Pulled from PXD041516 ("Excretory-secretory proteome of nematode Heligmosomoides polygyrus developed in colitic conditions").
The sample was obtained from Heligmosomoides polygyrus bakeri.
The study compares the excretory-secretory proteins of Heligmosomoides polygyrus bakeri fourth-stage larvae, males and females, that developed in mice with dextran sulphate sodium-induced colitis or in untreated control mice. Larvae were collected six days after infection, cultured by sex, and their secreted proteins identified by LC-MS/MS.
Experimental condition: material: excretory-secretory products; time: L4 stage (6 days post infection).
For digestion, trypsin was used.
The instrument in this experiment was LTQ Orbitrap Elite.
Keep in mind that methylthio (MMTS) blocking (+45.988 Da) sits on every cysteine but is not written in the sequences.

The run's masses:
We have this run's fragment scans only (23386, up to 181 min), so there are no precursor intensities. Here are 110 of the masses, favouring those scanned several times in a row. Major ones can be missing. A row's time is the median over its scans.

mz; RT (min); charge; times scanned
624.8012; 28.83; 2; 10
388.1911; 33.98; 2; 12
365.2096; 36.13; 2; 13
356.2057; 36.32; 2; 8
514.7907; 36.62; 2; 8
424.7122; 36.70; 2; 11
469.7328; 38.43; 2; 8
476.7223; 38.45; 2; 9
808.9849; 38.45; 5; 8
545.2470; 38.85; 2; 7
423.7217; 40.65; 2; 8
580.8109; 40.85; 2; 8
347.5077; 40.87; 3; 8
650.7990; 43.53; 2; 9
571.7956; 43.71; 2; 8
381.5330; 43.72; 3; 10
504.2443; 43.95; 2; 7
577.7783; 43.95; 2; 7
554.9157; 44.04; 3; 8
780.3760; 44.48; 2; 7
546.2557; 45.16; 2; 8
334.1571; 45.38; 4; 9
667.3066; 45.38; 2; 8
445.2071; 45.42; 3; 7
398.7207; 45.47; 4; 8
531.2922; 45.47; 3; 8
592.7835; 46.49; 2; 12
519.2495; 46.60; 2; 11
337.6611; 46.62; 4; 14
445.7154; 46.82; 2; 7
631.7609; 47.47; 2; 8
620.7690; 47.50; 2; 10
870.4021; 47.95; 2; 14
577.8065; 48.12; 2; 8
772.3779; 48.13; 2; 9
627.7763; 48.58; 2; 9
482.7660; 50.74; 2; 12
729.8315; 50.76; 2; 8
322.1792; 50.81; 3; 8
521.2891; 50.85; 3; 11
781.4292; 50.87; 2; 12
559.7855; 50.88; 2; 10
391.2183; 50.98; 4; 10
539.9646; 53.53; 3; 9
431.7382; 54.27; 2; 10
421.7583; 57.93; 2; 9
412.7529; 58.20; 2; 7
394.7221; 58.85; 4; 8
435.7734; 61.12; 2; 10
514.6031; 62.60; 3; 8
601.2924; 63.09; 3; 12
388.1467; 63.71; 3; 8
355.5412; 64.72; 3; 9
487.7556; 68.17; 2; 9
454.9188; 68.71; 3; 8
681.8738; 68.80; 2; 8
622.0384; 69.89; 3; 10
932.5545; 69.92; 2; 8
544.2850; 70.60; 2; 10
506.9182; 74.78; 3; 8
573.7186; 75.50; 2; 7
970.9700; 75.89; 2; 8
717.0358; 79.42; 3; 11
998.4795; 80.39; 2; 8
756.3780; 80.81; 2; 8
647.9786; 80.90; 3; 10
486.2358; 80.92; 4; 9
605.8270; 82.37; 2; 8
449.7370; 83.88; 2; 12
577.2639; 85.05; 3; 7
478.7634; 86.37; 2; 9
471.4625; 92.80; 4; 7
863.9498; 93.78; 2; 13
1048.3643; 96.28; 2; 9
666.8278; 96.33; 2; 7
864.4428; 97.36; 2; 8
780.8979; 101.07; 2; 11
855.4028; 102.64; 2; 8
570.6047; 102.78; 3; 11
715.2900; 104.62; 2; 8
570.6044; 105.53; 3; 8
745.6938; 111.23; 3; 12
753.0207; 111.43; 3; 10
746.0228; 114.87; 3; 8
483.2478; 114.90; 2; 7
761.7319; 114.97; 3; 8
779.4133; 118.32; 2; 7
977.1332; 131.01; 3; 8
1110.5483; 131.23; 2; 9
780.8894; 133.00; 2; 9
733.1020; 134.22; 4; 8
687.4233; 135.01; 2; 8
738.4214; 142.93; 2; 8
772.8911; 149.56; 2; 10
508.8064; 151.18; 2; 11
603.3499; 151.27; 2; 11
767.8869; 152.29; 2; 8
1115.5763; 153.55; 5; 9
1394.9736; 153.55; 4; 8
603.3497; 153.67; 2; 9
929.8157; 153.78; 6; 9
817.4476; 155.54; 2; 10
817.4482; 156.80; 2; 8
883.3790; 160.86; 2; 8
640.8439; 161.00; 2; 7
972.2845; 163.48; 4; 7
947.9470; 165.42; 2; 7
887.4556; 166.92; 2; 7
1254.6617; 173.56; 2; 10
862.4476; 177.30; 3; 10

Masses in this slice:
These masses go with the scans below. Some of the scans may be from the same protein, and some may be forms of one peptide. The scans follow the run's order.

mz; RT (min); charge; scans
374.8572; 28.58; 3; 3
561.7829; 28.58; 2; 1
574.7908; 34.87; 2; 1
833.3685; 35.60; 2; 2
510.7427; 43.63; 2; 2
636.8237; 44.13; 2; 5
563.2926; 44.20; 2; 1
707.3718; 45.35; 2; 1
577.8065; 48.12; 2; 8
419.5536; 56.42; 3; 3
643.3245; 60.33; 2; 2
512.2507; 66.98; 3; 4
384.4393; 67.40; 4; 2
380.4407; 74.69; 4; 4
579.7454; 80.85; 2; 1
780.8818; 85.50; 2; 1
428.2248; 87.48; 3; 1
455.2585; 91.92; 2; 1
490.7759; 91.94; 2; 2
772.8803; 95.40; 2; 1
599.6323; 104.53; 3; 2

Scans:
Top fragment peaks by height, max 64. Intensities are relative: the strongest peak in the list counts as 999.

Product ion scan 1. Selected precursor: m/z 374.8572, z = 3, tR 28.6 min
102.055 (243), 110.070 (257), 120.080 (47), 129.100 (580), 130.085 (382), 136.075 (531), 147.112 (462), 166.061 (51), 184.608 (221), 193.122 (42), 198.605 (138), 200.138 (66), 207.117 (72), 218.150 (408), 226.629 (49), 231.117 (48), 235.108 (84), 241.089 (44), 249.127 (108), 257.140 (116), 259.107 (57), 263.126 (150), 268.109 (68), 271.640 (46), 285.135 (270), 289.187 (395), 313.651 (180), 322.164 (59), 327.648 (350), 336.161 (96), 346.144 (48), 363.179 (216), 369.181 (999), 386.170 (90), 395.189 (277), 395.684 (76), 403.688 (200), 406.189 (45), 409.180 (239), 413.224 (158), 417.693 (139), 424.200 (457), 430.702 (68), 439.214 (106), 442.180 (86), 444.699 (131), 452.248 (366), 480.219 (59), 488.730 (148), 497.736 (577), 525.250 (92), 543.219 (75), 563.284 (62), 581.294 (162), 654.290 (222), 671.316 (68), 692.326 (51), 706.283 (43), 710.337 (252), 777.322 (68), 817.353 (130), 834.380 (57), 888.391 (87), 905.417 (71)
Match: KFHEEYAAK (confidence 99%)
Protein: SnoaL-like domain-containing protein (HPBE_LOCUS351, A0A183F2I9)
Peak labels: E immonium = 102.06, H immonium = 110.07, F immonium = 120.08, y1-NH3+ = 130.09, Y immonium = 136.08, y1+ = 147.11, b3-NH3++ = 198.61, y2-H2O+ = 200.14, b3++ = 207.12, y2+ = 218.15, y4++ = 226.63, internal YA = 235.11, internal FH-CO = 257.14, b4-NH3++ = 263.13, b4++ = 271.64, internal FH = 285.14, y3+ = 289.19, b5-NH3++ = 327.65, b5++ = 336.16, precursor-NH3+++ = 369.18, b6-NH3++ = 409.18, b6++ = 417.69, y7++ = 424.20, b7-NH3++ = 444.70, y4+ = 452.25, b8-NH3++ = 480.22, b8++ = 488.73, y8++ = 497.74, b4-NH3+ = 525.25, internal FHEE = 543.22, y5-H2O+ = 563.28, y5+ = 581.29, b5-NH3+ = 654.29, b5+ = 671.32, y6-H2O+ = 692.33, y6+ = 710.34, b6-NH3+ = 817.35, b6+ = 834.38, b7-NH3+ = 888.39, b7+ = 905.42

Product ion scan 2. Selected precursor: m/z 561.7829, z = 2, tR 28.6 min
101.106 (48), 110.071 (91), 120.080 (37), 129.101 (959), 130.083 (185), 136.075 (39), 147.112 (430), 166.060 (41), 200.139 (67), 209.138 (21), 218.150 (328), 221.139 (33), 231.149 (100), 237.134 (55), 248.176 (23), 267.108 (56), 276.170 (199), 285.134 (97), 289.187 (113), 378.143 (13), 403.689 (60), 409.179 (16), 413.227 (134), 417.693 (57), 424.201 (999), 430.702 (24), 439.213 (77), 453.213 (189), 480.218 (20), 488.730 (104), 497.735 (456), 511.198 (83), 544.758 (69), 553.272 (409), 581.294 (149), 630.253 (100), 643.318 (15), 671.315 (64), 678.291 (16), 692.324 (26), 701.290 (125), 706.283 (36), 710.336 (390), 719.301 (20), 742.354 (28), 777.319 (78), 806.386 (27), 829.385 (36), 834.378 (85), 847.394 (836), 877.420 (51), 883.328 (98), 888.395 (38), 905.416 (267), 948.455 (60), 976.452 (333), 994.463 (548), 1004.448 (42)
The same neutral mass as scan 1, in a different charge state and at about the same time. The peaks in common include scan 1's b8++, y1+, y2+, y3+, y5+, y6+, y7++ and y8++.
Match: KFHEEYAAK (confidence 99%)
Protein: SnoaL-like domain-containing protein (HPBE_LOCUS351, A0A183F2I9)
Peak labels: a1+ = 101.11, H immonium = 110.07, F immonium = 120.08, y1-H2O+ = 129.10, Y immonium = 136.08, y1+ = 147.11, y2-H2O+ = 200.14, y2+ = 218.15, a2+ = 248.18, internal HE = 267.11, b2+ = 276.17, internal FH = 285.13, y3+ = 289.19, b6-NH3++ = 409.18, b3+ = 413.23, b6++ = 417.69, y7++ = 424.20, b7++ = 453.21, b8-NH3++ = 480.22, b8++ = 488.73, y8++ = 497.74, precursor-NH3++ = 553.27, y5+ = 581.29, a5+ = 643.32, b5+ = 671.32, y6-H2O+ = 692.32, y6+ = 710.34, a6+ = 806.39, y7-H2O+ = 829.39, b6+ = 834.38, y7+ = 847.39, a7+ = 877.42, b7-NH3+ = 888.40, b7+ = 905.42, a8+ = 948.46, b8+ = 976.45, y8+ = 994.46

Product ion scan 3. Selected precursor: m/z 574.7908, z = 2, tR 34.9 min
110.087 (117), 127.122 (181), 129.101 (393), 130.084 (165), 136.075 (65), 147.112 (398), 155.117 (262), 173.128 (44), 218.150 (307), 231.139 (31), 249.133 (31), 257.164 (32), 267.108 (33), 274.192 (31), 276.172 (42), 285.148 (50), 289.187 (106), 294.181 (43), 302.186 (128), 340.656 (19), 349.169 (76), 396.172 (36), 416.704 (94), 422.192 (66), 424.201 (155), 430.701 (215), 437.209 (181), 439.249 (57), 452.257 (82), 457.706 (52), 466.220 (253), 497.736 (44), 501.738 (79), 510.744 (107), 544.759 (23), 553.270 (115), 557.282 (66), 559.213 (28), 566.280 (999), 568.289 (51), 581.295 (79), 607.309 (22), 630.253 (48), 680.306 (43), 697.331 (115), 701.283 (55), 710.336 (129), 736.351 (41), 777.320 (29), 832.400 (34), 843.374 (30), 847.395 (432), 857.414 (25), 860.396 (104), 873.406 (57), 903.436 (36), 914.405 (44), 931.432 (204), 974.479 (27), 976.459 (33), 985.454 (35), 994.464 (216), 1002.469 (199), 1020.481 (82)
Against scan 2, the neutral mass is about 26.02 Da heavier. Shared peaks include scan 2's y2+, y3+, y5+, y6+, y7+, y7++, y8+ and y8++. Shifted by that mass, divided by the ion's charge: that scan's b2+ to 302.19, b3+ to 439.25, b5+ to 697.33, b6+ to 860.40, b6++ to 430.70.
Match: [+26.0157]-KFHEEYAAK (confidence 90%)
Protein: SnoaL-like domain-containing protein (HPBE_LOCUS351, A0A183F2I9)
Peak labels: a1+ = 127.12, y1-H2O+ = 129.10, y1-NH3+ = 130.08, Y immonium = 136.08, y1+ = 147.11, b1+ = 155.12, y2+ = 218.15, internal HE = 267.11, a2+ = 274.19, y3+ = 289.19, b2+ = 302.19, b5-NH3++ = 340.66, b5++ = 349.17, b6-NH3++ = 422.19, y7++ = 424.20, b6++ = 430.70, b3+ = 439.25, b7-NH3++ = 457.71, b7++ = 466.22, y8++ = 497.74, b8++ = 501.74, internal HEEY = 559.21, precursor-NH3++ = 566.28, b4+ = 568.29, y5+ = 581.30, b5-NH3+ = 680.31, b5+ = 697.33, y6+ = 710.34, a6+ = 832.40, b6-NH3+ = 843.37, y7+ = 847.40, b6+ = 860.40, a7+ = 903.44, b7-NH3+ = 914.41, b7+ = 931.43, a8+ = 974.48, y8-H2O+ = 976.46, y8+ = 994.46, b8+ = 1002.47

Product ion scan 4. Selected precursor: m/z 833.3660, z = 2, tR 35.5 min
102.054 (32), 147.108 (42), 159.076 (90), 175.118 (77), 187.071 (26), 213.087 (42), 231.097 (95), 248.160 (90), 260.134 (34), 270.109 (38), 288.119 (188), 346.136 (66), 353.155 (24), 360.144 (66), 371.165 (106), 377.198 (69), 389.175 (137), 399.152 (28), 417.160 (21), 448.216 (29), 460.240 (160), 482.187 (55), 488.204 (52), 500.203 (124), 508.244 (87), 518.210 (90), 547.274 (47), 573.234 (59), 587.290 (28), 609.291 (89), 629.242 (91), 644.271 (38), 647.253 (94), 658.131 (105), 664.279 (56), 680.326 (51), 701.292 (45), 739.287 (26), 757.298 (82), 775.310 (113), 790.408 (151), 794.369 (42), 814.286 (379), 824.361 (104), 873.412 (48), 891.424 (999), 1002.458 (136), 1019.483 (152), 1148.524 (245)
Match: no confident match

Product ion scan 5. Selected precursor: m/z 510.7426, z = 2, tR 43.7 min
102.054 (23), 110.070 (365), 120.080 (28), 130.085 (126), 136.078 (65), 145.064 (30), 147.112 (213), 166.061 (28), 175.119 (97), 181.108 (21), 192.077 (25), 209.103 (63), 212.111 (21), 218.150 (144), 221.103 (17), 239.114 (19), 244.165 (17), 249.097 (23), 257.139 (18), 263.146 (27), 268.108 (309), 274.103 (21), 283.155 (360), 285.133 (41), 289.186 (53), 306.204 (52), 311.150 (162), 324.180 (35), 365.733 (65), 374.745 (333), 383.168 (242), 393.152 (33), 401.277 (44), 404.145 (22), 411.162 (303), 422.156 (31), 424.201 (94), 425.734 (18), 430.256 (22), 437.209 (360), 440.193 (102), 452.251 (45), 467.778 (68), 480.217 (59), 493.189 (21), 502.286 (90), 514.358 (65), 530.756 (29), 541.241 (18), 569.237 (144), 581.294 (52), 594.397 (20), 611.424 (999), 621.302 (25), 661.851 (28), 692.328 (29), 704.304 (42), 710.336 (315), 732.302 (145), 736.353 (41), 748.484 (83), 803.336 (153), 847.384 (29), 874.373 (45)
Compared with scan 3, this peptide measures about 128.10 Da lighter. Shared peaks include that scan's y1+, y2+, y3+, y5+, y6+ and y7++. Moved by the same mass: that scan's b3+ to 311.15 (b2+ here), b4+ to 440.19 (b3+ here), b5+ to 569.24 (b4+ here), b6+ to 732.30 (b5+ here), b7+ to 803.34 (b6+ here).
Match: [+26.0157]-FHEEYAAK (confidence 85%) or another sequence or form (confidence 15%)
Protein: SnoaL-like domain-containing protein (HPBE_LOCUS351, A0A183F2I9)
Peak labels: E immonium = 102.05, H immonium = 110.07, F immonium = 120.08, y1-NH3+ = 130.09, Y immonium = 136.08, y1+ = 147.11, y2+ = 218.15, a2+ = 283.16, y3+ = 289.19, b2+ = 311.15, internal EEY-H2O = 404.15, internal EEY = 422.16, y7++ = 424.20, b3+ = 440.19, y4+ = 452.25, a4+ = 541.24, b4+ = 569.24, y5+ = 581.29, y6-H2O+ = 692.33, a5+ = 704.30, y6+ = 710.34, b5+ = 732.30, b6+ = 803.34, b7+ = 874.37

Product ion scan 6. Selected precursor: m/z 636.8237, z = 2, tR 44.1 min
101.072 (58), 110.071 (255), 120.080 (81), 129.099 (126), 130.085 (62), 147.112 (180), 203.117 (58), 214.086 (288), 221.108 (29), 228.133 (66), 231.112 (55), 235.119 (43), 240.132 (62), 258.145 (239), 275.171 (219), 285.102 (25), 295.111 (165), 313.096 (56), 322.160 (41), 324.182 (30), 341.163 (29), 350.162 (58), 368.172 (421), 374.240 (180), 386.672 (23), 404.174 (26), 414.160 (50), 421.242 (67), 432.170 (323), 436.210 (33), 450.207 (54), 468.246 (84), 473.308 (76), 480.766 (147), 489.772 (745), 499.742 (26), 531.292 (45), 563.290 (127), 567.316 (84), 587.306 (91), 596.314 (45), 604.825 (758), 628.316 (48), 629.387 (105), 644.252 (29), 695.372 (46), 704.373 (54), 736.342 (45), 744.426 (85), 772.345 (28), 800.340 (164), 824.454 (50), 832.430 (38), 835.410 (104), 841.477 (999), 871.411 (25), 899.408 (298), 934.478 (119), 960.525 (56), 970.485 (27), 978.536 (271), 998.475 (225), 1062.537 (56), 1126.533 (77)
Match: FM[+15.9949]HPDGVVVQK (confidence 99%)
Protein: SnoaL-like domain-containing protein (HPBE_LOCUS351, A0A183F2I9)
Peak labels: Q immonium = 101.07, H immonium = 110.07, F immonium = 120.08, y1-NH3+ = 130.09, y1+ = 147.11, internal VQ = 228.13, b2-CH4SO+ = 231.11, internal HP = 235.12, y2-NH3+ = 258.15, y2+ = 275.17, internal M[+15.9949]H = 285.10, b2+ = 295.11, b3-CH4SO+ = 368.17, y3+ = 374.24, a3+ = 404.17, b3-H2O+ = 414.16, y8++ = 421.24, b3+ = 432.17, b8++ = 450.21, internal PDGVV = 468.25, y4+ = 473.31, y9-H2O++ = 480.77, y9++ = 489.77, b9++ = 499.74, y10-CH4SO++ = 531.29, y10++ = 563.29, internal PDGVVV = 567.32, precursor-CH4SO++ = 604.83, precursor-NH3++ = 628.32, b5+ = 644.25, b7-CH4SO+ = 736.34, y7+ = 744.43, a7+ = 772.35, b7+ = 800.34, y8-NH3+ = 824.45, b8-CH4SO+ = 835.41, y8+ = 841.48, a8+ = 871.41, b8+ = 899.41, b9-CH4SO+ = 934.48, y9-H2O+ = 960.53, a9+ = 970.49, y9+ = 978.54, b9+ = 998.48, b10-CH4SO+ = 1062.54, b10+ = 1126.53

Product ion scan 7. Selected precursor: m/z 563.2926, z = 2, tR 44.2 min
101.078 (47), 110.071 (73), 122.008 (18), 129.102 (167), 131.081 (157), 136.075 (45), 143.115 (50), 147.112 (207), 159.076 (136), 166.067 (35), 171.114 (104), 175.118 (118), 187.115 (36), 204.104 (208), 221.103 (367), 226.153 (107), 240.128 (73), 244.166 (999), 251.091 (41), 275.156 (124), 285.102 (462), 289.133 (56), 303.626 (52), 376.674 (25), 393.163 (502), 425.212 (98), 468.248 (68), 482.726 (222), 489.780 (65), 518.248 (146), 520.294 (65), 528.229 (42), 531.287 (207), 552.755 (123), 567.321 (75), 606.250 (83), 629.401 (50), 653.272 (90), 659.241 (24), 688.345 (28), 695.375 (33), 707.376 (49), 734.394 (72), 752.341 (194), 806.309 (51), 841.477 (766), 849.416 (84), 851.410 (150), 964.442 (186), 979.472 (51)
Relative to scan 6, the neutral mass is about 147.06 Da lighter. Recurring here: scan 6's y1+ and y8+. Shifted by that mass, divided by the ion's charge: scan 6's b3+ to 285.10 (b2+ here), b7+ to 653.27 (b6+ here), b8+ to 752.34 (b7+ here), b8++ to 376.67 (b7++ here), b9+ to 851.41 (b8+ here).
Match: M[+15.9949]HPDGVVVQK (confidence 90%)
Protein: SnoaL-like domain-containing protein (HPBE_LOCUS351, A0A183F2I9)
Peak labels: H immonium = 110.07, y1-H2O+ = 129.10, y1+ = 147.11, b2-CH4SO+ = 221.10, b2+ = 285.10, b7++ = 376.67, internal PDGVV = 468.25, y6+ = 629.40, b6+ = 653.27, b7-CH4SO+ = 688.35, b7+ = 752.34, y8+ = 841.48, b8+ = 851.41, b9+ = 979.47

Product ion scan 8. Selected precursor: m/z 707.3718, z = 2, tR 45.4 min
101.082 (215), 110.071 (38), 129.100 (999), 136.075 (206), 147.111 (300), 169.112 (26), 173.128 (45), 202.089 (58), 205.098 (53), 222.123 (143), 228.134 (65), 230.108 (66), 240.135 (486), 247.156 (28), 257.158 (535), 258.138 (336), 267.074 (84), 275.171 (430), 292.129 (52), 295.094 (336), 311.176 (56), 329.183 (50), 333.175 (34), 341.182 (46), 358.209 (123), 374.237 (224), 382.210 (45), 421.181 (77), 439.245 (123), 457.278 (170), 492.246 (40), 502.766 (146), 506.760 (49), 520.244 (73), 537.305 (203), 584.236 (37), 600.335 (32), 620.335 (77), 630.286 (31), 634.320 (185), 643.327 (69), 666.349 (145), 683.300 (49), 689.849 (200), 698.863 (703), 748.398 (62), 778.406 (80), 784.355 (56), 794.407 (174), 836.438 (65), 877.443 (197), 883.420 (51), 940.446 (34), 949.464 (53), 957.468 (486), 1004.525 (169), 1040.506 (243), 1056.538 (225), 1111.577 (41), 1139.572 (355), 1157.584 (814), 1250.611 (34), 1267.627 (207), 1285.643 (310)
Match: KQTVYQEYVQK (confidence 99%)
Protein: Aspartyl protease inhibitor (HPBE_LOCUS8003, A0A183FL91)
Peak labels: Y immonium = 136.08, y1+ = 147.11, internal VQ = 228.13, b2-NH3+ = 240.14, b2+ = 257.16, y2+ = 275.17, internal YQ = 292.13, internal QTV = 329.18, b3-NH3+ = 341.18, b3+ = 358.21, y3+ = 374.24, b4+ = 457.28, internal QTVY = 492.25, internal VYQE = 520.24, y4+ = 537.31, internal YQEY = 584.24, b5+ = 620.34, b10++ = 634.32, y10++ = 643.33, y5+ = 666.35, precursor-NH3++ = 698.86, b6+ = 748.40, y6+ = 794.41, b7+ = 877.44, y7-NH3+ = 940.45, y7+ = 957.47, b8+ = 1040.51, y8+ = 1056.54, a9+ = 1111.58, b9+ = 1139.57, y9+ = 1157.58, b10-NH3+ = 1250.61, b10+ = 1267.63, y10+ = 1285.64

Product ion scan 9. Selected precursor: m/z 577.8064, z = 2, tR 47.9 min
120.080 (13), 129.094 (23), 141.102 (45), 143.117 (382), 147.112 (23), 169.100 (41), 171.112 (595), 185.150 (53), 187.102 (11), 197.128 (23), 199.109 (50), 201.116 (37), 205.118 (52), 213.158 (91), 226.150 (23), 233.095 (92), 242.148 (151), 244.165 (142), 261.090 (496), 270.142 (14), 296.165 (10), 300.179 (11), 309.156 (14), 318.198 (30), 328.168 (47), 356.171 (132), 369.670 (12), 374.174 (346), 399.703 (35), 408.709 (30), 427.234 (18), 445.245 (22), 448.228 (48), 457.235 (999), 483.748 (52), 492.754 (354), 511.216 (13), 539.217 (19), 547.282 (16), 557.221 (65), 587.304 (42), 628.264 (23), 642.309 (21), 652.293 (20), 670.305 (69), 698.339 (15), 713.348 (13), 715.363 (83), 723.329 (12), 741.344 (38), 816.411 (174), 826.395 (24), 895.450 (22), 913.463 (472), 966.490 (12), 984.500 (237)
Match: AVAPTQDDLPK (confidence 99%)
Protein: Aspartyl protease inhibitor (HPBE_LOCUS8003, A0A183FL91)
Peak labels: a2+ = 143.12, y1+ = 147.11, b2+ = 171.11, internal PT = 199.11, b3+ = 242.15, y2+ = 244.17, y7-H2O++ = 399.70, y7++ = 408.71, y8-H2O++ = 448.23, y8++ = 457.24, y9-H2O++ = 483.75, y9++ = 492.75, internal PTQDD = 557.22, y5+ = 587.30, internal PTQDDL = 670.31, y6-NH3+ = 698.34, y6+ = 715.36, y7+ = 816.41, y8-H2O+ = 895.45, y8+ = 913.46, y9-H2O+ = 966.49, y9+ = 984.50

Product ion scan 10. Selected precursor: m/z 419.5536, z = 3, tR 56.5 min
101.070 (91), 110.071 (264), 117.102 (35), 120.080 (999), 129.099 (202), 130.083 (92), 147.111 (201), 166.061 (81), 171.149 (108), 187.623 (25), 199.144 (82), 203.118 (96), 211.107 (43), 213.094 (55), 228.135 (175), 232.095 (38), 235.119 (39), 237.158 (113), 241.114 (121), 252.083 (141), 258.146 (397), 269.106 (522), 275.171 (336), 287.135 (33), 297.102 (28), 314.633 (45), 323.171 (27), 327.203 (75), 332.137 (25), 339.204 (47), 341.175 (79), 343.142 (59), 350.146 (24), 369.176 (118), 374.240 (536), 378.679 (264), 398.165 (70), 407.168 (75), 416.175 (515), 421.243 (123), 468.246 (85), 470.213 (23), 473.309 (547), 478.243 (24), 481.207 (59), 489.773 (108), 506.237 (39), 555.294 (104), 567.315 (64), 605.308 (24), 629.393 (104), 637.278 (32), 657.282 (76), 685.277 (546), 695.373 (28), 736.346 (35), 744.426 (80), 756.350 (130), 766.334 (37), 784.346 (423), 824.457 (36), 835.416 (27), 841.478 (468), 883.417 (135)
Against scan 6, this peptide measures about 15.99 Da lighter. Recurring here: scan 6's y1+, y2+, y3+, y4+, y7+, y8+, y8++ and y9++. Shifted by that mass, divided by the ion's charge: that scan's b3+ to 416.18, b7+ to 784.35, b8+ to 883.42, y10++ to 555.29.
Match: FMHPDGVVVQK (confidence 99%)
Protein: SnoaL-like domain-containing protein (HPBE_LOCUS351, A0A183F2I9)
Peak labels: Q immonium = 101.07, H immonium = 110.07, F immonium = 120.08, y1+ = 147.11, internal VV-CO = 171.15, y3++ = 187.62, internal VV = 199.14, internal VQ = 228.14, internal HP = 235.12, y4++ = 237.16, internal MH-CO = 241.11, y2-NH3+ = 258.15, internal MH = 269.11, y2+ = 275.17, b5++ = 314.63, internal VVQ = 327.20, b6++ = 343.14, internal HPD = 350.15, internal PDGV = 369.18, y3+ = 374.24, b3-H2O+ = 398.17, internal HPDG = 407.17, b3+ = 416.18, y8++ = 421.24, internal PDGVV = 468.25, y4+ = 473.31, y9++ = 489.77, y10++ = 555.29, internal PDGVVV = 567.32, y6+ = 629.39, a6+ = 657.28, b6+ = 685.28, y7+ = 744.43, a7+ = 756.35, b7-H2O+ = 766.33, b7+ = 784.35, y8-NH3+ = 824.46, y8+ = 841.48, b8+ = 883.42

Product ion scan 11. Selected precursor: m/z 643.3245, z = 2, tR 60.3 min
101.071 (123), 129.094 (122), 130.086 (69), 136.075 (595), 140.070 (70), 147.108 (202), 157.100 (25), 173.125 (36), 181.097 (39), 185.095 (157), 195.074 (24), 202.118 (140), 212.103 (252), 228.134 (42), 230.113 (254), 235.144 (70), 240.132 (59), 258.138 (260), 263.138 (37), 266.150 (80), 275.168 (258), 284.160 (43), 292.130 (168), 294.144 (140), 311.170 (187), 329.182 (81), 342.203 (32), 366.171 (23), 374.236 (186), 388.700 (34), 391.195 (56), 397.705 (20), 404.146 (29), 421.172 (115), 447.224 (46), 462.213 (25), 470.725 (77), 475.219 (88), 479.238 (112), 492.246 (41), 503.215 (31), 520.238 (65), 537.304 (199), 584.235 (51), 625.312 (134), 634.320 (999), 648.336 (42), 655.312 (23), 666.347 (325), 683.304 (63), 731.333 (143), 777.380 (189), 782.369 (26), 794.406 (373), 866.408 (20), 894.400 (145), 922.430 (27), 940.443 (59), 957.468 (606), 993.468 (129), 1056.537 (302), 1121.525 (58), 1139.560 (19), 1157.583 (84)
Compared with scan 8, this peptide measures about 128.09 Da lighter. The peaks in common include that scan's y3+, y4+, y5+, y6+, y7+, y8+ and y9+. Moved by the same mass: scan 8's b3+ to 230.11 (b2+ here), b4+ to 329.18 (b3+ here), b5+ to 492.25 (b4+ here).
Match: QTVYQEYVQK (confidence 99%)
Protein: Aspartyl protease inhibitor (HPBE_LOCUS8003, A0A183FL91)
Peak labels: a1+ = 101.07, y1-NH3+ = 130.09, Y immonium = 136.08, a2+ = 202.12, b2-H2O+ = 212.10, internal VQ = 228.13, b2+ = 230.11, internal VY-CO = 235.14, internal VY = 263.14, internal YQ = 292.13, b3-H2O+ = 311.17, b3+ = 329.18, y3+ = 374.24, y6-H2O++ = 388.70, internal VYQ = 391.20, y6++ = 397.71, internal YQE = 421.17, y7-NH3++ = 470.73, b4-NH3+ = 475.22, y7++ = 479.24, b4+ = 492.25, internal VYQE = 520.24, y4+ = 537.30, internal YQEY = 584.24, precursor-H2O++ = 634.32, y5-H2O+ = 648.34, y5+ = 666.35, b6-H2O+ = 731.33, y6-NH3+ = 777.38, y6+ = 794.41, b7-H2O+ = 894.40, y7-NH3+ = 940.44, y7+ = 957.47, b8-H2O+ = 993.47, y8+ = 1056.54, b9-H2O+ = 1121.53, y9+ = 1157.58

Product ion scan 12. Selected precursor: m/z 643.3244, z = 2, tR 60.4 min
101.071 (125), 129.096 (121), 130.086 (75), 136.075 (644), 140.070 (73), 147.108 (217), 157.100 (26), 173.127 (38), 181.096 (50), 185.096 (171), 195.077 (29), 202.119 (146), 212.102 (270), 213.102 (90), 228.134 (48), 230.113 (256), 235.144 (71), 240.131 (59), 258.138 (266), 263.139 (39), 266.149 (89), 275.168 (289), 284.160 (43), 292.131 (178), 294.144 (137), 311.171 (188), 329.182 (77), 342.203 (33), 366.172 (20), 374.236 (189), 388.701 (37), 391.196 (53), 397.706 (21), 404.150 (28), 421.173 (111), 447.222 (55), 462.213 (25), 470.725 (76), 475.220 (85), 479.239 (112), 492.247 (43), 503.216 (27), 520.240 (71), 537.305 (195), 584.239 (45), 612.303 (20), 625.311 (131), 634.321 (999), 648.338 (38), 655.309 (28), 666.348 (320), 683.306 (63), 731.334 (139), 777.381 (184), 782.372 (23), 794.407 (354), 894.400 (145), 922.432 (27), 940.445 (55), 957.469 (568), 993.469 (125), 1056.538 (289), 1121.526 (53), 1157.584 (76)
Same precursor as scan 11 and at about the same time. The peaks in common include that scan's y4+, y5+, y6+, y6++, y7+, y7++, y8+ and y9+.
Match: QTVYQEYVQK (confidence 99%)
Protein: Aspartyl protease inhibitor (HPBE_LOCUS8003, A0A183FL91)
Peak labels: a1+ = 101.07, y1-NH3+ = 130.09, Y immonium = 136.08, a2+ = 202.12, b2-H2O+ = 212.10, internal VQ = 228.13, b2+ = 230.11, internal VY-CO = 235.14, internal VY = 263.14, internal YQ = 292.13, b3-H2O+ = 311.17, b3+ = 329.18, y6-H2O++ = 388.70, internal VYQ = 391.20, y6++ = 397.71, internal YQE = 421.17, y7-NH3++ = 470.73, b4-NH3+ = 475.22, y7++ = 479.24, b4+ = 492.25, internal VYQE = 520.24, y4+ = 537.31, internal YQEY = 584.24, precursor-H2O++ = 634.32, y5-H2O+ = 648.34, y5+ = 666.35, b6-H2O+ = 731.33, y6-NH3+ = 777.38, y6+ = 794.41, b7-H2O+ = 894.40, y7-NH3+ = 940.45, y7+ = 957.47, b8-H2O+ = 993.47, y8+ = 1056.54, b9-H2O+ = 1121.53, y9+ = 1157.58

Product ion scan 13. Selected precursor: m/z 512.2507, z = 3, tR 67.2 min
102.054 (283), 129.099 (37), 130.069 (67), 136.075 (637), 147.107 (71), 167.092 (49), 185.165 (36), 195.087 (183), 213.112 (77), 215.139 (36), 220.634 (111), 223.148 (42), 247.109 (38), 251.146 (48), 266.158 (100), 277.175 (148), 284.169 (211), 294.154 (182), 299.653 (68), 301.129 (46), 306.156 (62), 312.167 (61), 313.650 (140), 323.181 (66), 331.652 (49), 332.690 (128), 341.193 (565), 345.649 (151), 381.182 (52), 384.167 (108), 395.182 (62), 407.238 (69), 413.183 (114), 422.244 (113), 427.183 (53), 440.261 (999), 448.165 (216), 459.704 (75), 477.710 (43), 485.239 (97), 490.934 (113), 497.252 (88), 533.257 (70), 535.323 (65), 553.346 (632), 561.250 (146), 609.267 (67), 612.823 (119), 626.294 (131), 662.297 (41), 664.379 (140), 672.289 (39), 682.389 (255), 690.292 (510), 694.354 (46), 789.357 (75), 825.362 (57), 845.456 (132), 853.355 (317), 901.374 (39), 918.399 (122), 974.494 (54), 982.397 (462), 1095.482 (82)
Match: M[+15.9949]YHIEYEIVGHK (confidence 99%)
Protein: SnoaL-like domain-containing protein (HPBE_LOCUS351, A0A183F2I9)
Peak labels: E immonium = 102.05, Y immonium = 136.08, internal GH-CO = 167.09, internal GH = 195.09, y4++ = 220.63, b2-CH4SO+ = 247.11, y5++ = 277.18, y2+ = 284.17, internal VGH = 294.15, internal YH = 301.13, y3-H2O+ = 323.18, y6-H2O++ = 332.69, y3+ = 341.19, b5++ = 345.65, b3-CH4SO+ = 384.17, internal IVGH = 407.24, b6++ = 427.18, y4+ = 440.26, b3+ = 448.17, b4-CH4SO+ = 497.25, a4+ = 533.26, y5+ = 553.35, b4+ = 561.25, y10++ = 612.82, b10++ = 626.29, a5+ = 662.30, y6-H2O+ = 664.38, y6+ = 682.39, b5+ = 690.29, y11++ = 694.35, b6-CH4SO+ = 789.36, a6+ = 825.36, y7+ = 845.46, b6+ = 853.36, b7-CH4SO+ = 918.40, y8+ = 974.49, b7+ = 982.40, b8+ = 1095.48

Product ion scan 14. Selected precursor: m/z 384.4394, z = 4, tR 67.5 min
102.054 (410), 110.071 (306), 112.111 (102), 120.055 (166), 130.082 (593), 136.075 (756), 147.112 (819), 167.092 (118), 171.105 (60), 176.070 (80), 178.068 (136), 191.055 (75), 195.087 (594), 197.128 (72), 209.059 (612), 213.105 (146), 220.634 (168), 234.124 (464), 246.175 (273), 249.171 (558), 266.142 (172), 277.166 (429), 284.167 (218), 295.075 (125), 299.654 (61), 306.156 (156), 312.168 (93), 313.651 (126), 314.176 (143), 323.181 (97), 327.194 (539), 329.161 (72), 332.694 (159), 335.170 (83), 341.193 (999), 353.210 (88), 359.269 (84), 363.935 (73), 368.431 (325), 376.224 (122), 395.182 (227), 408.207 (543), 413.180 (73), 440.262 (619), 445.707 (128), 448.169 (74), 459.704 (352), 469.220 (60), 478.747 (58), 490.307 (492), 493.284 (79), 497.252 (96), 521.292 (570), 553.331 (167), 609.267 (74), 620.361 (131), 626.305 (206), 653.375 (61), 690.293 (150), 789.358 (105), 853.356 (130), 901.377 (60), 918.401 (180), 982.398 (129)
Same neutral mass as scan 13, in a different charge state and at about the same time. Shared peaks include that scan's b3+, b5+, b6+, b7+, y3+, y4+ and y4++.
Match: M[+15.9949]YHIEYEIVGHK (confidence 98%)
Protein: SnoaL-like domain-containing protein (HPBE_LOCUS351, A0A183F2I9)
Peak labels: E immonium = 102.05, H immonium = 110.07, Y immonium = 136.08, y1+ = 147.11, y4++ = 220.63, y3-H2O+ = 323.18, y6-H2O++ = 332.69, y3+ = 341.19, y4+ = 440.26, b3+ = 448.17, y8-H2O++ = 478.75, b4-CH4SO+ = 497.25, b5+ = 690.29, b6-CH4SO+ = 789.36, b6+ = 853.36, b7-CH4SO+ = 918.40, b7+ = 982.40

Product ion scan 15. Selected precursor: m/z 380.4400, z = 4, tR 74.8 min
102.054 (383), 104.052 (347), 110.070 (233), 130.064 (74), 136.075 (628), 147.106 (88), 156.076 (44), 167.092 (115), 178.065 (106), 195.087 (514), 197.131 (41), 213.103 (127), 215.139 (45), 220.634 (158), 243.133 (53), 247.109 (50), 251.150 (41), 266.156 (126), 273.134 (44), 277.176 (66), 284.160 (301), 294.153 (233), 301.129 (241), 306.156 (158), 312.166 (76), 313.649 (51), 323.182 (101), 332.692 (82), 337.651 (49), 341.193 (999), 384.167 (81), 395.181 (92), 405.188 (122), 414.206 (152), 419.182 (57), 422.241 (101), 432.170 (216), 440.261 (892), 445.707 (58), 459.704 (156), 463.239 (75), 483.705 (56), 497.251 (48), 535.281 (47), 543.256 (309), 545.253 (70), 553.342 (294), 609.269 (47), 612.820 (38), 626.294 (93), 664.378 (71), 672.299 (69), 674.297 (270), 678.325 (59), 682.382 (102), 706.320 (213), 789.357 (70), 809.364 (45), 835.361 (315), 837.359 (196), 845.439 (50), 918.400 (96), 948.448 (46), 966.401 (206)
Relative to scan 14, the neutral mass is about 16.00 Da lighter. Shared peaks include scan 14's y3+, y4+ and y4++. Moved by the same mass: that scan's b3+ to 432.17, b5+ to 674.30, b6+ to 837.36, b7+ to 966.40.
Match: MYHIEYEIVGHK (confidence 99%)
Protein: SnoaL-like domain-containing protein (HPBE_LOCUS351, A0A183F2I9)
Peak labels: E immonium = 102.05, M immonium = 104.05, H immonium = 110.07, Y immonium = 136.08, internal GH-CO = 167.09, internal GH = 195.09, internal IE-CO = 215.14, y4++ = 220.63, internal IE = 243.13, internal HI = 251.15, internal YH-CO = 273.13, y5++ = 277.18, internal VGH = 294.15, internal YH = 301.13, y3-H2O+ = 323.18, y6-H2O++ = 332.69, b5++ = 337.65, y3+ = 341.19, b6++ = 419.18, b3+ = 432.17, y4+ = 440.26, y11+++ = 463.24, b7++ = 483.71, y9-H2O++ = 535.28, internal YHIE = 543.26, b4+ = 545.25, y5+ = 553.34, y10++ = 612.82, y6-H2O+ = 664.38, b5+ = 674.30, y6+ = 682.38, a6+ = 809.36, b6+ = 837.36, b7+ = 966.40

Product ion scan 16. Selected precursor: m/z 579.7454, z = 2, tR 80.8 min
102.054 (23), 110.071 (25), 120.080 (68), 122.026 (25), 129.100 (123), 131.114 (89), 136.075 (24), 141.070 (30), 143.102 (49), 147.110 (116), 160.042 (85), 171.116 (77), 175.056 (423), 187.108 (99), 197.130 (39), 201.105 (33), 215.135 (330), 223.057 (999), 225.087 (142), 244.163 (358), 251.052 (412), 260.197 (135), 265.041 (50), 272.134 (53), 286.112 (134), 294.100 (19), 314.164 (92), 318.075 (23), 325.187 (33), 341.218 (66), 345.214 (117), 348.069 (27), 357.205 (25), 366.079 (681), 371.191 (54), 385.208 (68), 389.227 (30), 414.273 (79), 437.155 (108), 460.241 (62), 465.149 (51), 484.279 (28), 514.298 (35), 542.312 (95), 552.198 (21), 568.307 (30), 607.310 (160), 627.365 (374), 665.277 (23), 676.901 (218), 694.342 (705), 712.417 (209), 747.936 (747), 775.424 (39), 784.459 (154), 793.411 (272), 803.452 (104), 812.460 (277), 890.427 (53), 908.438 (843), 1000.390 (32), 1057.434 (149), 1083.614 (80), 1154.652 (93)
Match: TCDVSFDTPK (confidence 99%)
Protein: SnoaL-like domain-containing protein (HPBE_LOCUS351, A0A183F2I9)
Peak labels: F immonium = 120.08, internal VS = 187.11, a2+ = 223.06, y2+ = 244.16, b2+ = 251.05, y3+ = 345.21, b3-H2O+ = 348.07, b3+ = 366.08, a4+ = 437.16, y4+ = 460.24, b4+ = 465.15, y5+ = 607.31, y6+ = 694.34, y7+ = 793.41, y8-H2O+ = 890.43, y8+ = 908.44, y9+ = 1057.43

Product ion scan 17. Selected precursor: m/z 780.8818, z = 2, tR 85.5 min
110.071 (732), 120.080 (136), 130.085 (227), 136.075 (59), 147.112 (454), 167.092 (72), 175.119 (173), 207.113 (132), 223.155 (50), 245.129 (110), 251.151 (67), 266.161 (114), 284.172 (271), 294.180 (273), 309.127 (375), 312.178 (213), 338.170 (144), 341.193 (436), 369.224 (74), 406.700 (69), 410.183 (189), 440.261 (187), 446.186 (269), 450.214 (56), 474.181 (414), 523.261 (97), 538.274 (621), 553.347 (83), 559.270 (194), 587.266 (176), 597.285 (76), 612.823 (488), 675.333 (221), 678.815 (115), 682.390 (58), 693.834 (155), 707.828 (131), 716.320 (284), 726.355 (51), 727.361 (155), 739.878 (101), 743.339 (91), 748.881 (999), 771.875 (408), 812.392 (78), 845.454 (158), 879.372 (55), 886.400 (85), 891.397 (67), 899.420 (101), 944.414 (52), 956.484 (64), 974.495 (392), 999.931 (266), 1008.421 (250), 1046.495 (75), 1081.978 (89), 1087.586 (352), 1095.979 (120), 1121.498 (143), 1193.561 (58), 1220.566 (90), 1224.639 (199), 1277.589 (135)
Against scan 13, this peptide measures about 26.02 Da heavier. The peaks in common include scan 13's y2+, y3+, y4+, y5+, y6+, y7+, y8+ and y10++. Shifted by that mass: scan 13's b3+ to 474.18, b4+ to 587.27, b6+ to 879.37, b7+ to 1008.42, b8+ to 1121.50.
Match: [+26.0157]-M[+15.9949]YHIEYEIVGHK (confidence 70%) or another sequence or form (confidence 30%)
Protein: SnoaL-like domain-containing protein (HPBE_LOCUS351, A0A183F2I9), if the peptide is right
Peak labels: H immonium = 110.07, y1-NH3+ = 130.09, Y immonium = 136.08, y1+ = 147.11, internal HI-CO = 223.16, internal HI = 251.15, y2-H2O+ = 266.16, y2+ = 284.17, a2+ = 309.13, y3+ = 341.19, b3-CH4SO+ = 410.18, y4+ = 440.26, a3+ = 446.19, b3+ = 474.18, y5+ = 553.35, a4+ = 559.27, b4+ = 587.27, y10++ = 612.82, y6+ = 682.39, b11++ = 707.83, precursor-CH4SO++ = 748.88, precursor-H2O++ = 771.88, y7+ = 845.45, b6+ = 879.37, b7-CH4SO+ = 944.41, y8-H2O+ = 956.48, y8+ = 974.50, b7+ = 1008.42, y9+ = 1087.59, b8+ = 1121.50, b9+ = 1220.57, y10+ = 1224.64, b10+ = 1277.59

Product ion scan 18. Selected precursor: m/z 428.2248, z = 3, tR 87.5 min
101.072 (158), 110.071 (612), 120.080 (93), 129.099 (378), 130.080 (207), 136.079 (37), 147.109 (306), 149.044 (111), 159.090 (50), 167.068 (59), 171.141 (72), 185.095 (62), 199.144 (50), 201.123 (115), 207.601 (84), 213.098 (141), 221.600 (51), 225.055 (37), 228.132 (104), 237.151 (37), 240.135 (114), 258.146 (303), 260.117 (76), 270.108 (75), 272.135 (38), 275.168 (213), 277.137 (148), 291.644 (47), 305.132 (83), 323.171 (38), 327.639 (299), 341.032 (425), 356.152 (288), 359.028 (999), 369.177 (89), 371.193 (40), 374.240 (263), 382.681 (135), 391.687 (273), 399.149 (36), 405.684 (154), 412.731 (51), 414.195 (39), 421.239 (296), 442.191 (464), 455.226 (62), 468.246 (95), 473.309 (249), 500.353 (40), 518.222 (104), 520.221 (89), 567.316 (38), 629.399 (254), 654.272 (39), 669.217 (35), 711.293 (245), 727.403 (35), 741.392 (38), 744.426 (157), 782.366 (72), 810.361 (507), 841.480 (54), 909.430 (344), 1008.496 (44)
Relative to scan 10, the neutral mass is about 26.01 Da heavier. Shared peaks include scan 10's y2+, y3+, y4+, y6+, y7+, y8+ and y8++. Moved by the same mass, divided by the ion's charge: scan 10's b3+ to 442.19, b5++ to 327.64, b6+ to 711.29, b6++ to 356.15, b7+ to 810.36.
Match: [+26.0157]-FMHPDGVVVQK (confidence 85%) or another sequence or form (confidence 15%)
Protein: SnoaL-like domain-containing protein (HPBE_LOCUS351, A0A183F2I9)
Peak labels: Q immonium = 101.07, H immonium = 110.07, F immonium = 120.08, internal VV = 199.14, b3++ = 221.60, y2-NH3+ = 258.15, internal PDG = 270.11, y2+ = 275.17, a2+ = 277.14, b2+ = 305.13, b5++ = 327.64, b6++ = 356.15, internal PDGV = 369.18, internal DGVV = 371.19, y3+ = 374.24, b7++ = 405.68, y8-NH3++ = 412.73, a3+ = 414.20, y8++ = 421.24, b3+ = 442.19, internal PDGVV = 468.25, y4+ = 473.31, internal PDGVVV = 567.32, y6+ = 629.40, b5+ = 654.27, b6+ = 711.29, y7-NH3+ = 727.40, y7+ = 744.43, a7+ = 782.37, b7+ = 810.36, y8+ = 841.48, b8+ = 909.43, b9+ = 1008.50

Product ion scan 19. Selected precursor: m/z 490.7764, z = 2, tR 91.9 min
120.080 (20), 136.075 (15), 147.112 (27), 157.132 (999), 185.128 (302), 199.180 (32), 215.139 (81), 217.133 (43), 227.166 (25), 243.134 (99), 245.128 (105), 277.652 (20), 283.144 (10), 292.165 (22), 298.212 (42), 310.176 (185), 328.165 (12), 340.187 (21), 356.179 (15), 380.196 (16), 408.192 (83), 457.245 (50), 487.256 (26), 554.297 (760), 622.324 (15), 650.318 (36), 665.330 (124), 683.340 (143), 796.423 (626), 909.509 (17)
Match: AILEPFYK (confidence 99%)
Protein: SnoaL-like domain-containing protein (HPBE_LOCUS351, A0A183F2I9)
Peak labels: F immonium = 120.08, Y immonium = 136.08, y1+ = 147.11, a2+ = 157.13, b2+ = 185.13, internal LE-CO = 215.14, internal PF-CO = 217.13, internal LE = 243.13, internal PF = 245.13, y4++ = 277.65, y2-H2O+ = 292.17, b3+ = 298.21, y2+ = 310.18, internal LEP = 340.19, internal PFY = 408.19, y3+ = 457.25, internal LEPF = 487.26, y4+ = 554.30, y5-H2O+ = 665.33, y5+ = 683.34, y6+ = 796.42, y7+ = 909.51

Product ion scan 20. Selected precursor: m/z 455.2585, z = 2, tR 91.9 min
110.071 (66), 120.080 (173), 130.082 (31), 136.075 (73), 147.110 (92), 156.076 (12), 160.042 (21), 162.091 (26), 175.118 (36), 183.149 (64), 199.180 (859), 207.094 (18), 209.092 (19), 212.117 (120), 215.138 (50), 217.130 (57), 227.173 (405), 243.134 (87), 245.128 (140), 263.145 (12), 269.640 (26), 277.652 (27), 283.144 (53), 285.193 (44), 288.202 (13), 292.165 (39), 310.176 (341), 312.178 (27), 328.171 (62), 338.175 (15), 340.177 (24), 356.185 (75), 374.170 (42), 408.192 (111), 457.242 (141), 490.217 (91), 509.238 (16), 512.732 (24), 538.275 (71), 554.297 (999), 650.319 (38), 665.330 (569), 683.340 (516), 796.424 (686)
Relative to scan 19, this peptide measures about 71.04 Da lighter. Recurring here: scan 19's y1+, y2+, y3+, y4+, y4++, y5+ and y6+. Moved by the same mass: scan 19's b3+ to 227.17 (b2+ here).
Match: ILEPFYK (confidence 99%)
Protein: SnoaL-like domain-containing protein (HPBE_LOCUS351, A0A183F2I9)
Peak labels: F immonium = 120.08, Y immonium = 136.08, y1+ = 147.11, a2+ = 199.18, internal LE-CO = 215.14, b2+ = 227.17, internal LE = 243.13, internal PF = 245.13, y4++ = 277.65, y2-H2O+ = 292.17, y2+ = 310.18, internal EPF = 374.17, internal PFY = 408.19, y3+ = 457.24, y4+ = 554.30, y5-H2O+ = 665.33, y5+ = 683.34, y6+ = 796.42

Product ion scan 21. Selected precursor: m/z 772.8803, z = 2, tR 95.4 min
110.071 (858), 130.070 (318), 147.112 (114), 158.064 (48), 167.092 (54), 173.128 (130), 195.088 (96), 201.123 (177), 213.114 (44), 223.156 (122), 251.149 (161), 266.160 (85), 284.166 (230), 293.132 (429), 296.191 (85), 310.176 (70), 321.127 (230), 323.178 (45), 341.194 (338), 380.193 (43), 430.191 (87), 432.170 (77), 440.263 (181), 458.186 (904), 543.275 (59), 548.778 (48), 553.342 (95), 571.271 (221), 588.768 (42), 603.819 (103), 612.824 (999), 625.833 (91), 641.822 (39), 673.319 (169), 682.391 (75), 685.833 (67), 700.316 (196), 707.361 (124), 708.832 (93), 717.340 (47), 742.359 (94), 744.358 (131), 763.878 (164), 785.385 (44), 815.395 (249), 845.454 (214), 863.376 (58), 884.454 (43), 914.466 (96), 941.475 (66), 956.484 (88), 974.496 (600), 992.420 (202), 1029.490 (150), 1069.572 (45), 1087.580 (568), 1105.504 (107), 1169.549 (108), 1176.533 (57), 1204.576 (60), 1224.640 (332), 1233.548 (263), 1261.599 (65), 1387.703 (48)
Compared with scan 15, the neutral mass is about 26.02 Da heavier. Recurring here: scan 15's y3+, y4+, y5+, y6+ and y10++. Shifted by that mass: that scan's b3+ to 458.19, b4+ to 571.27, b5+ to 700.32, b6+ to 863.38, b7+ to 992.42.
Match: [+26.0157]-MYHIEYEIVGHK (confidence 85%) or another sequence or form (confidence 15%)
Protein: SnoaL-like domain-containing protein (HPBE_LOCUS351, A0A183F2I9)
Peak labels: H immonium = 110.07, a1+ = 130.07, y1+ = 147.11, b1+ = 158.06, internal GH-CO = 167.09, internal GH = 195.09, internal HI-CO = 223.16, internal HI = 251.15, y2-H2O+ = 266.16, a2+ = 293.13, b2+ = 321.13, y3+ = 341.19, internal HIE = 380.19, a3+ = 430.19, y4+ = 440.26, b3+ = 458.19, a4+ = 543.28, y5+ = 553.34, b4+ = 571.27, y10-H2O++ = 603.82, y10++ = 612.82, y6+ = 682.39, b5+ = 700.32, precursor-H2O++ = 763.88, y7+ = 845.45, b6+ = 863.38, y8-H2O+ = 956.48, y8+ = 974.50, b7+ = 992.42, y9-H2O+ = 1069.57, y9+ = 1087.58, b8+ = 1105.50, b9+ = 1204.58, y10+ = 1224.64, b10+ = 1261.60, y11+ = 1387.70

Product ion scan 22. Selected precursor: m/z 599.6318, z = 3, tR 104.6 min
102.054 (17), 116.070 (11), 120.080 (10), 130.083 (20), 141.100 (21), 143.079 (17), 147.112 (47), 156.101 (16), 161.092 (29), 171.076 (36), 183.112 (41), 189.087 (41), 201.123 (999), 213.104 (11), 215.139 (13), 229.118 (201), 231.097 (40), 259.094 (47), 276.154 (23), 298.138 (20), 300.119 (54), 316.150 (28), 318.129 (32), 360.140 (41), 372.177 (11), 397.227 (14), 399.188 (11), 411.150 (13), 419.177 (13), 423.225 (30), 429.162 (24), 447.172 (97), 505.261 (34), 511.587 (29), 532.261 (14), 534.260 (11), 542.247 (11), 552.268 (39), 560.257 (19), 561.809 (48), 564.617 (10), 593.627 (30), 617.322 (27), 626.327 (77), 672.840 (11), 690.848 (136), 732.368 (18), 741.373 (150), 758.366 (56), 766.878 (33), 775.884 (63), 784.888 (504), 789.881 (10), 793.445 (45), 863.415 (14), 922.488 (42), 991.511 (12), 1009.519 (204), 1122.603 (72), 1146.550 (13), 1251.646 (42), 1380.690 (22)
Match: DLSTEEISELKEFEK (confidence 99%)
Protein: Aspartyl protease inhibitor (HPBE_LOCUS8003, A0A183FL91)
Peak labels: E immonium = 102.05, F immonium = 120.08, y1+ = 147.11, internal ST-CO = 161.09, internal ST-H2O = 171.08, internal ST = 189.09, a2+ = 201.12, b2+ = 229.12, internal TE = 231.10, internal EE = 259.09, y2+ = 276.15, b3-H2O+ = 298.14, internal STE-H2O = 300.12, b3+ = 316.15, internal STE = 318.13, internal TEE = 360.14, internal EEI = 372.18, y6++ = 397.23, b4-H2O+ = 399.19, y3+ = 423.23, internal STEE = 447.17, y8++ = 505.26, y4-H2O+ = 534.26, y4+ = 552.27, y9++ = 561.81, precursor-H2O+++ = 593.63, y10-H2O++ = 617.32, y10++ = 626.33, y11++ = 690.85, y12-H2O++ = 732.37, y12++ = 741.37, y13-H2O++ = 775.88, y13++ = 784.89, y6+ = 793.45, y7+ = 922.49, y8-H2O+ = 991.51, y8+ = 1009.52, y9+ = 1122.60, y10+ = 1251.65, y11+ = 1380.69

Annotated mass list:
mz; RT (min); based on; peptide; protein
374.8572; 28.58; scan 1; KFHEEYAAK; SnoaL-like domain-containing protein (A0A183F2I9)
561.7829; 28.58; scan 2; KFHEEYAAK; SnoaL-like domain-containing protein (A0A183F2I9)
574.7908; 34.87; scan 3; [+26.0157]-KFHEEYAAK; SnoaL-like domain-containing protein (A0A183F2I9)
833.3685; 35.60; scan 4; unknown; -
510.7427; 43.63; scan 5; [+26.0157]-FHEEYAAK; SnoaL-like domain-containing protein (A0A183F2I9)
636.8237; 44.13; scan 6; FM[+15.9949]HPDGVVVQK; SnoaL-like domain-containing protein (A0A183F2I9)
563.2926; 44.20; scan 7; M[+15.9949]HPDGVVVQK; SnoaL-like domain-containing protein (A0A183F2I9)
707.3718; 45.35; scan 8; KQTVYQEYVQK; Aspartyl protease inhibitor (A0A183FL91)
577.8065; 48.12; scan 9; AVAPTQDDLPK; Aspartyl protease inhibitor (A0A183FL91)
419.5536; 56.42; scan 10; FMHPDGVVVQK; SnoaL-like domain-containing protein (A0A183F2I9)
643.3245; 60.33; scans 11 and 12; QTVYQEYVQK; Aspartyl protease inhibitor (A0A183FL91)
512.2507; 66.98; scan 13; M[+15.9949]YHIEYEIVGHK; SnoaL-like domain-containing protein (A0A183F2I9)
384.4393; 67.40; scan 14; M[+15.9949]YHIEYEIVGHK; SnoaL-like domain-containing protein (A0A183F2I9)
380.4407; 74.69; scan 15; MYHIEYEIVGHK; SnoaL-like domain-containing protein (A0A183F2I9)
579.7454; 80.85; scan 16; TCDVSFDTPK; SnoaL-like domain-containing protein (A0A183F2I9)
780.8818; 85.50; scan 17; [+26.0157]-M[+15.9949]YHIEYEIVGHK (uncertain); SnoaL-like domain-containing protein (A0A183F2I9), if the peptide is right
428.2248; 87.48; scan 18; [+26.0157]-FMHPDGVVVQK; SnoaL-like domain-containing protein (A0A183F2I9)
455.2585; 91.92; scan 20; ILEPFYK; SnoaL-like domain-containing protein (A0A183F2I9)
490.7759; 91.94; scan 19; AILEPFYK; SnoaL-like domain-containing protein (A0A183F2I9)
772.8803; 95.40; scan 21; [+26.0157]-MYHIEYEIVGHK; SnoaL-like domain-containing protein (A0A183F2I9)
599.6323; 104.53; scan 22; DLSTEEISELKEFEK; Aspartyl protease inhibitor (A0A183FL91)

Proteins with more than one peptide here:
- Scans 1, 2, 3, 5, 6, 7, 10, 13, 14, 15, 16, 18, 19, 20 and 21: 8 peptides of SnoaL-like domain-containing protein (HPBE_LOCUS351, A0A183F2I9). These scans cover residues 19-26, 43-53, 74-82, 111-120 and 140-151 of its 151 residues. Scan 17 may belong here too.
- Scans 8, 9, 11, 12 and 22: 4 peptides of Aspartyl protease inhibitor (HPBE_LOCUS8003, A0A183FL91). These scans cover residues 100-110 and 147-172 of its 225 residues.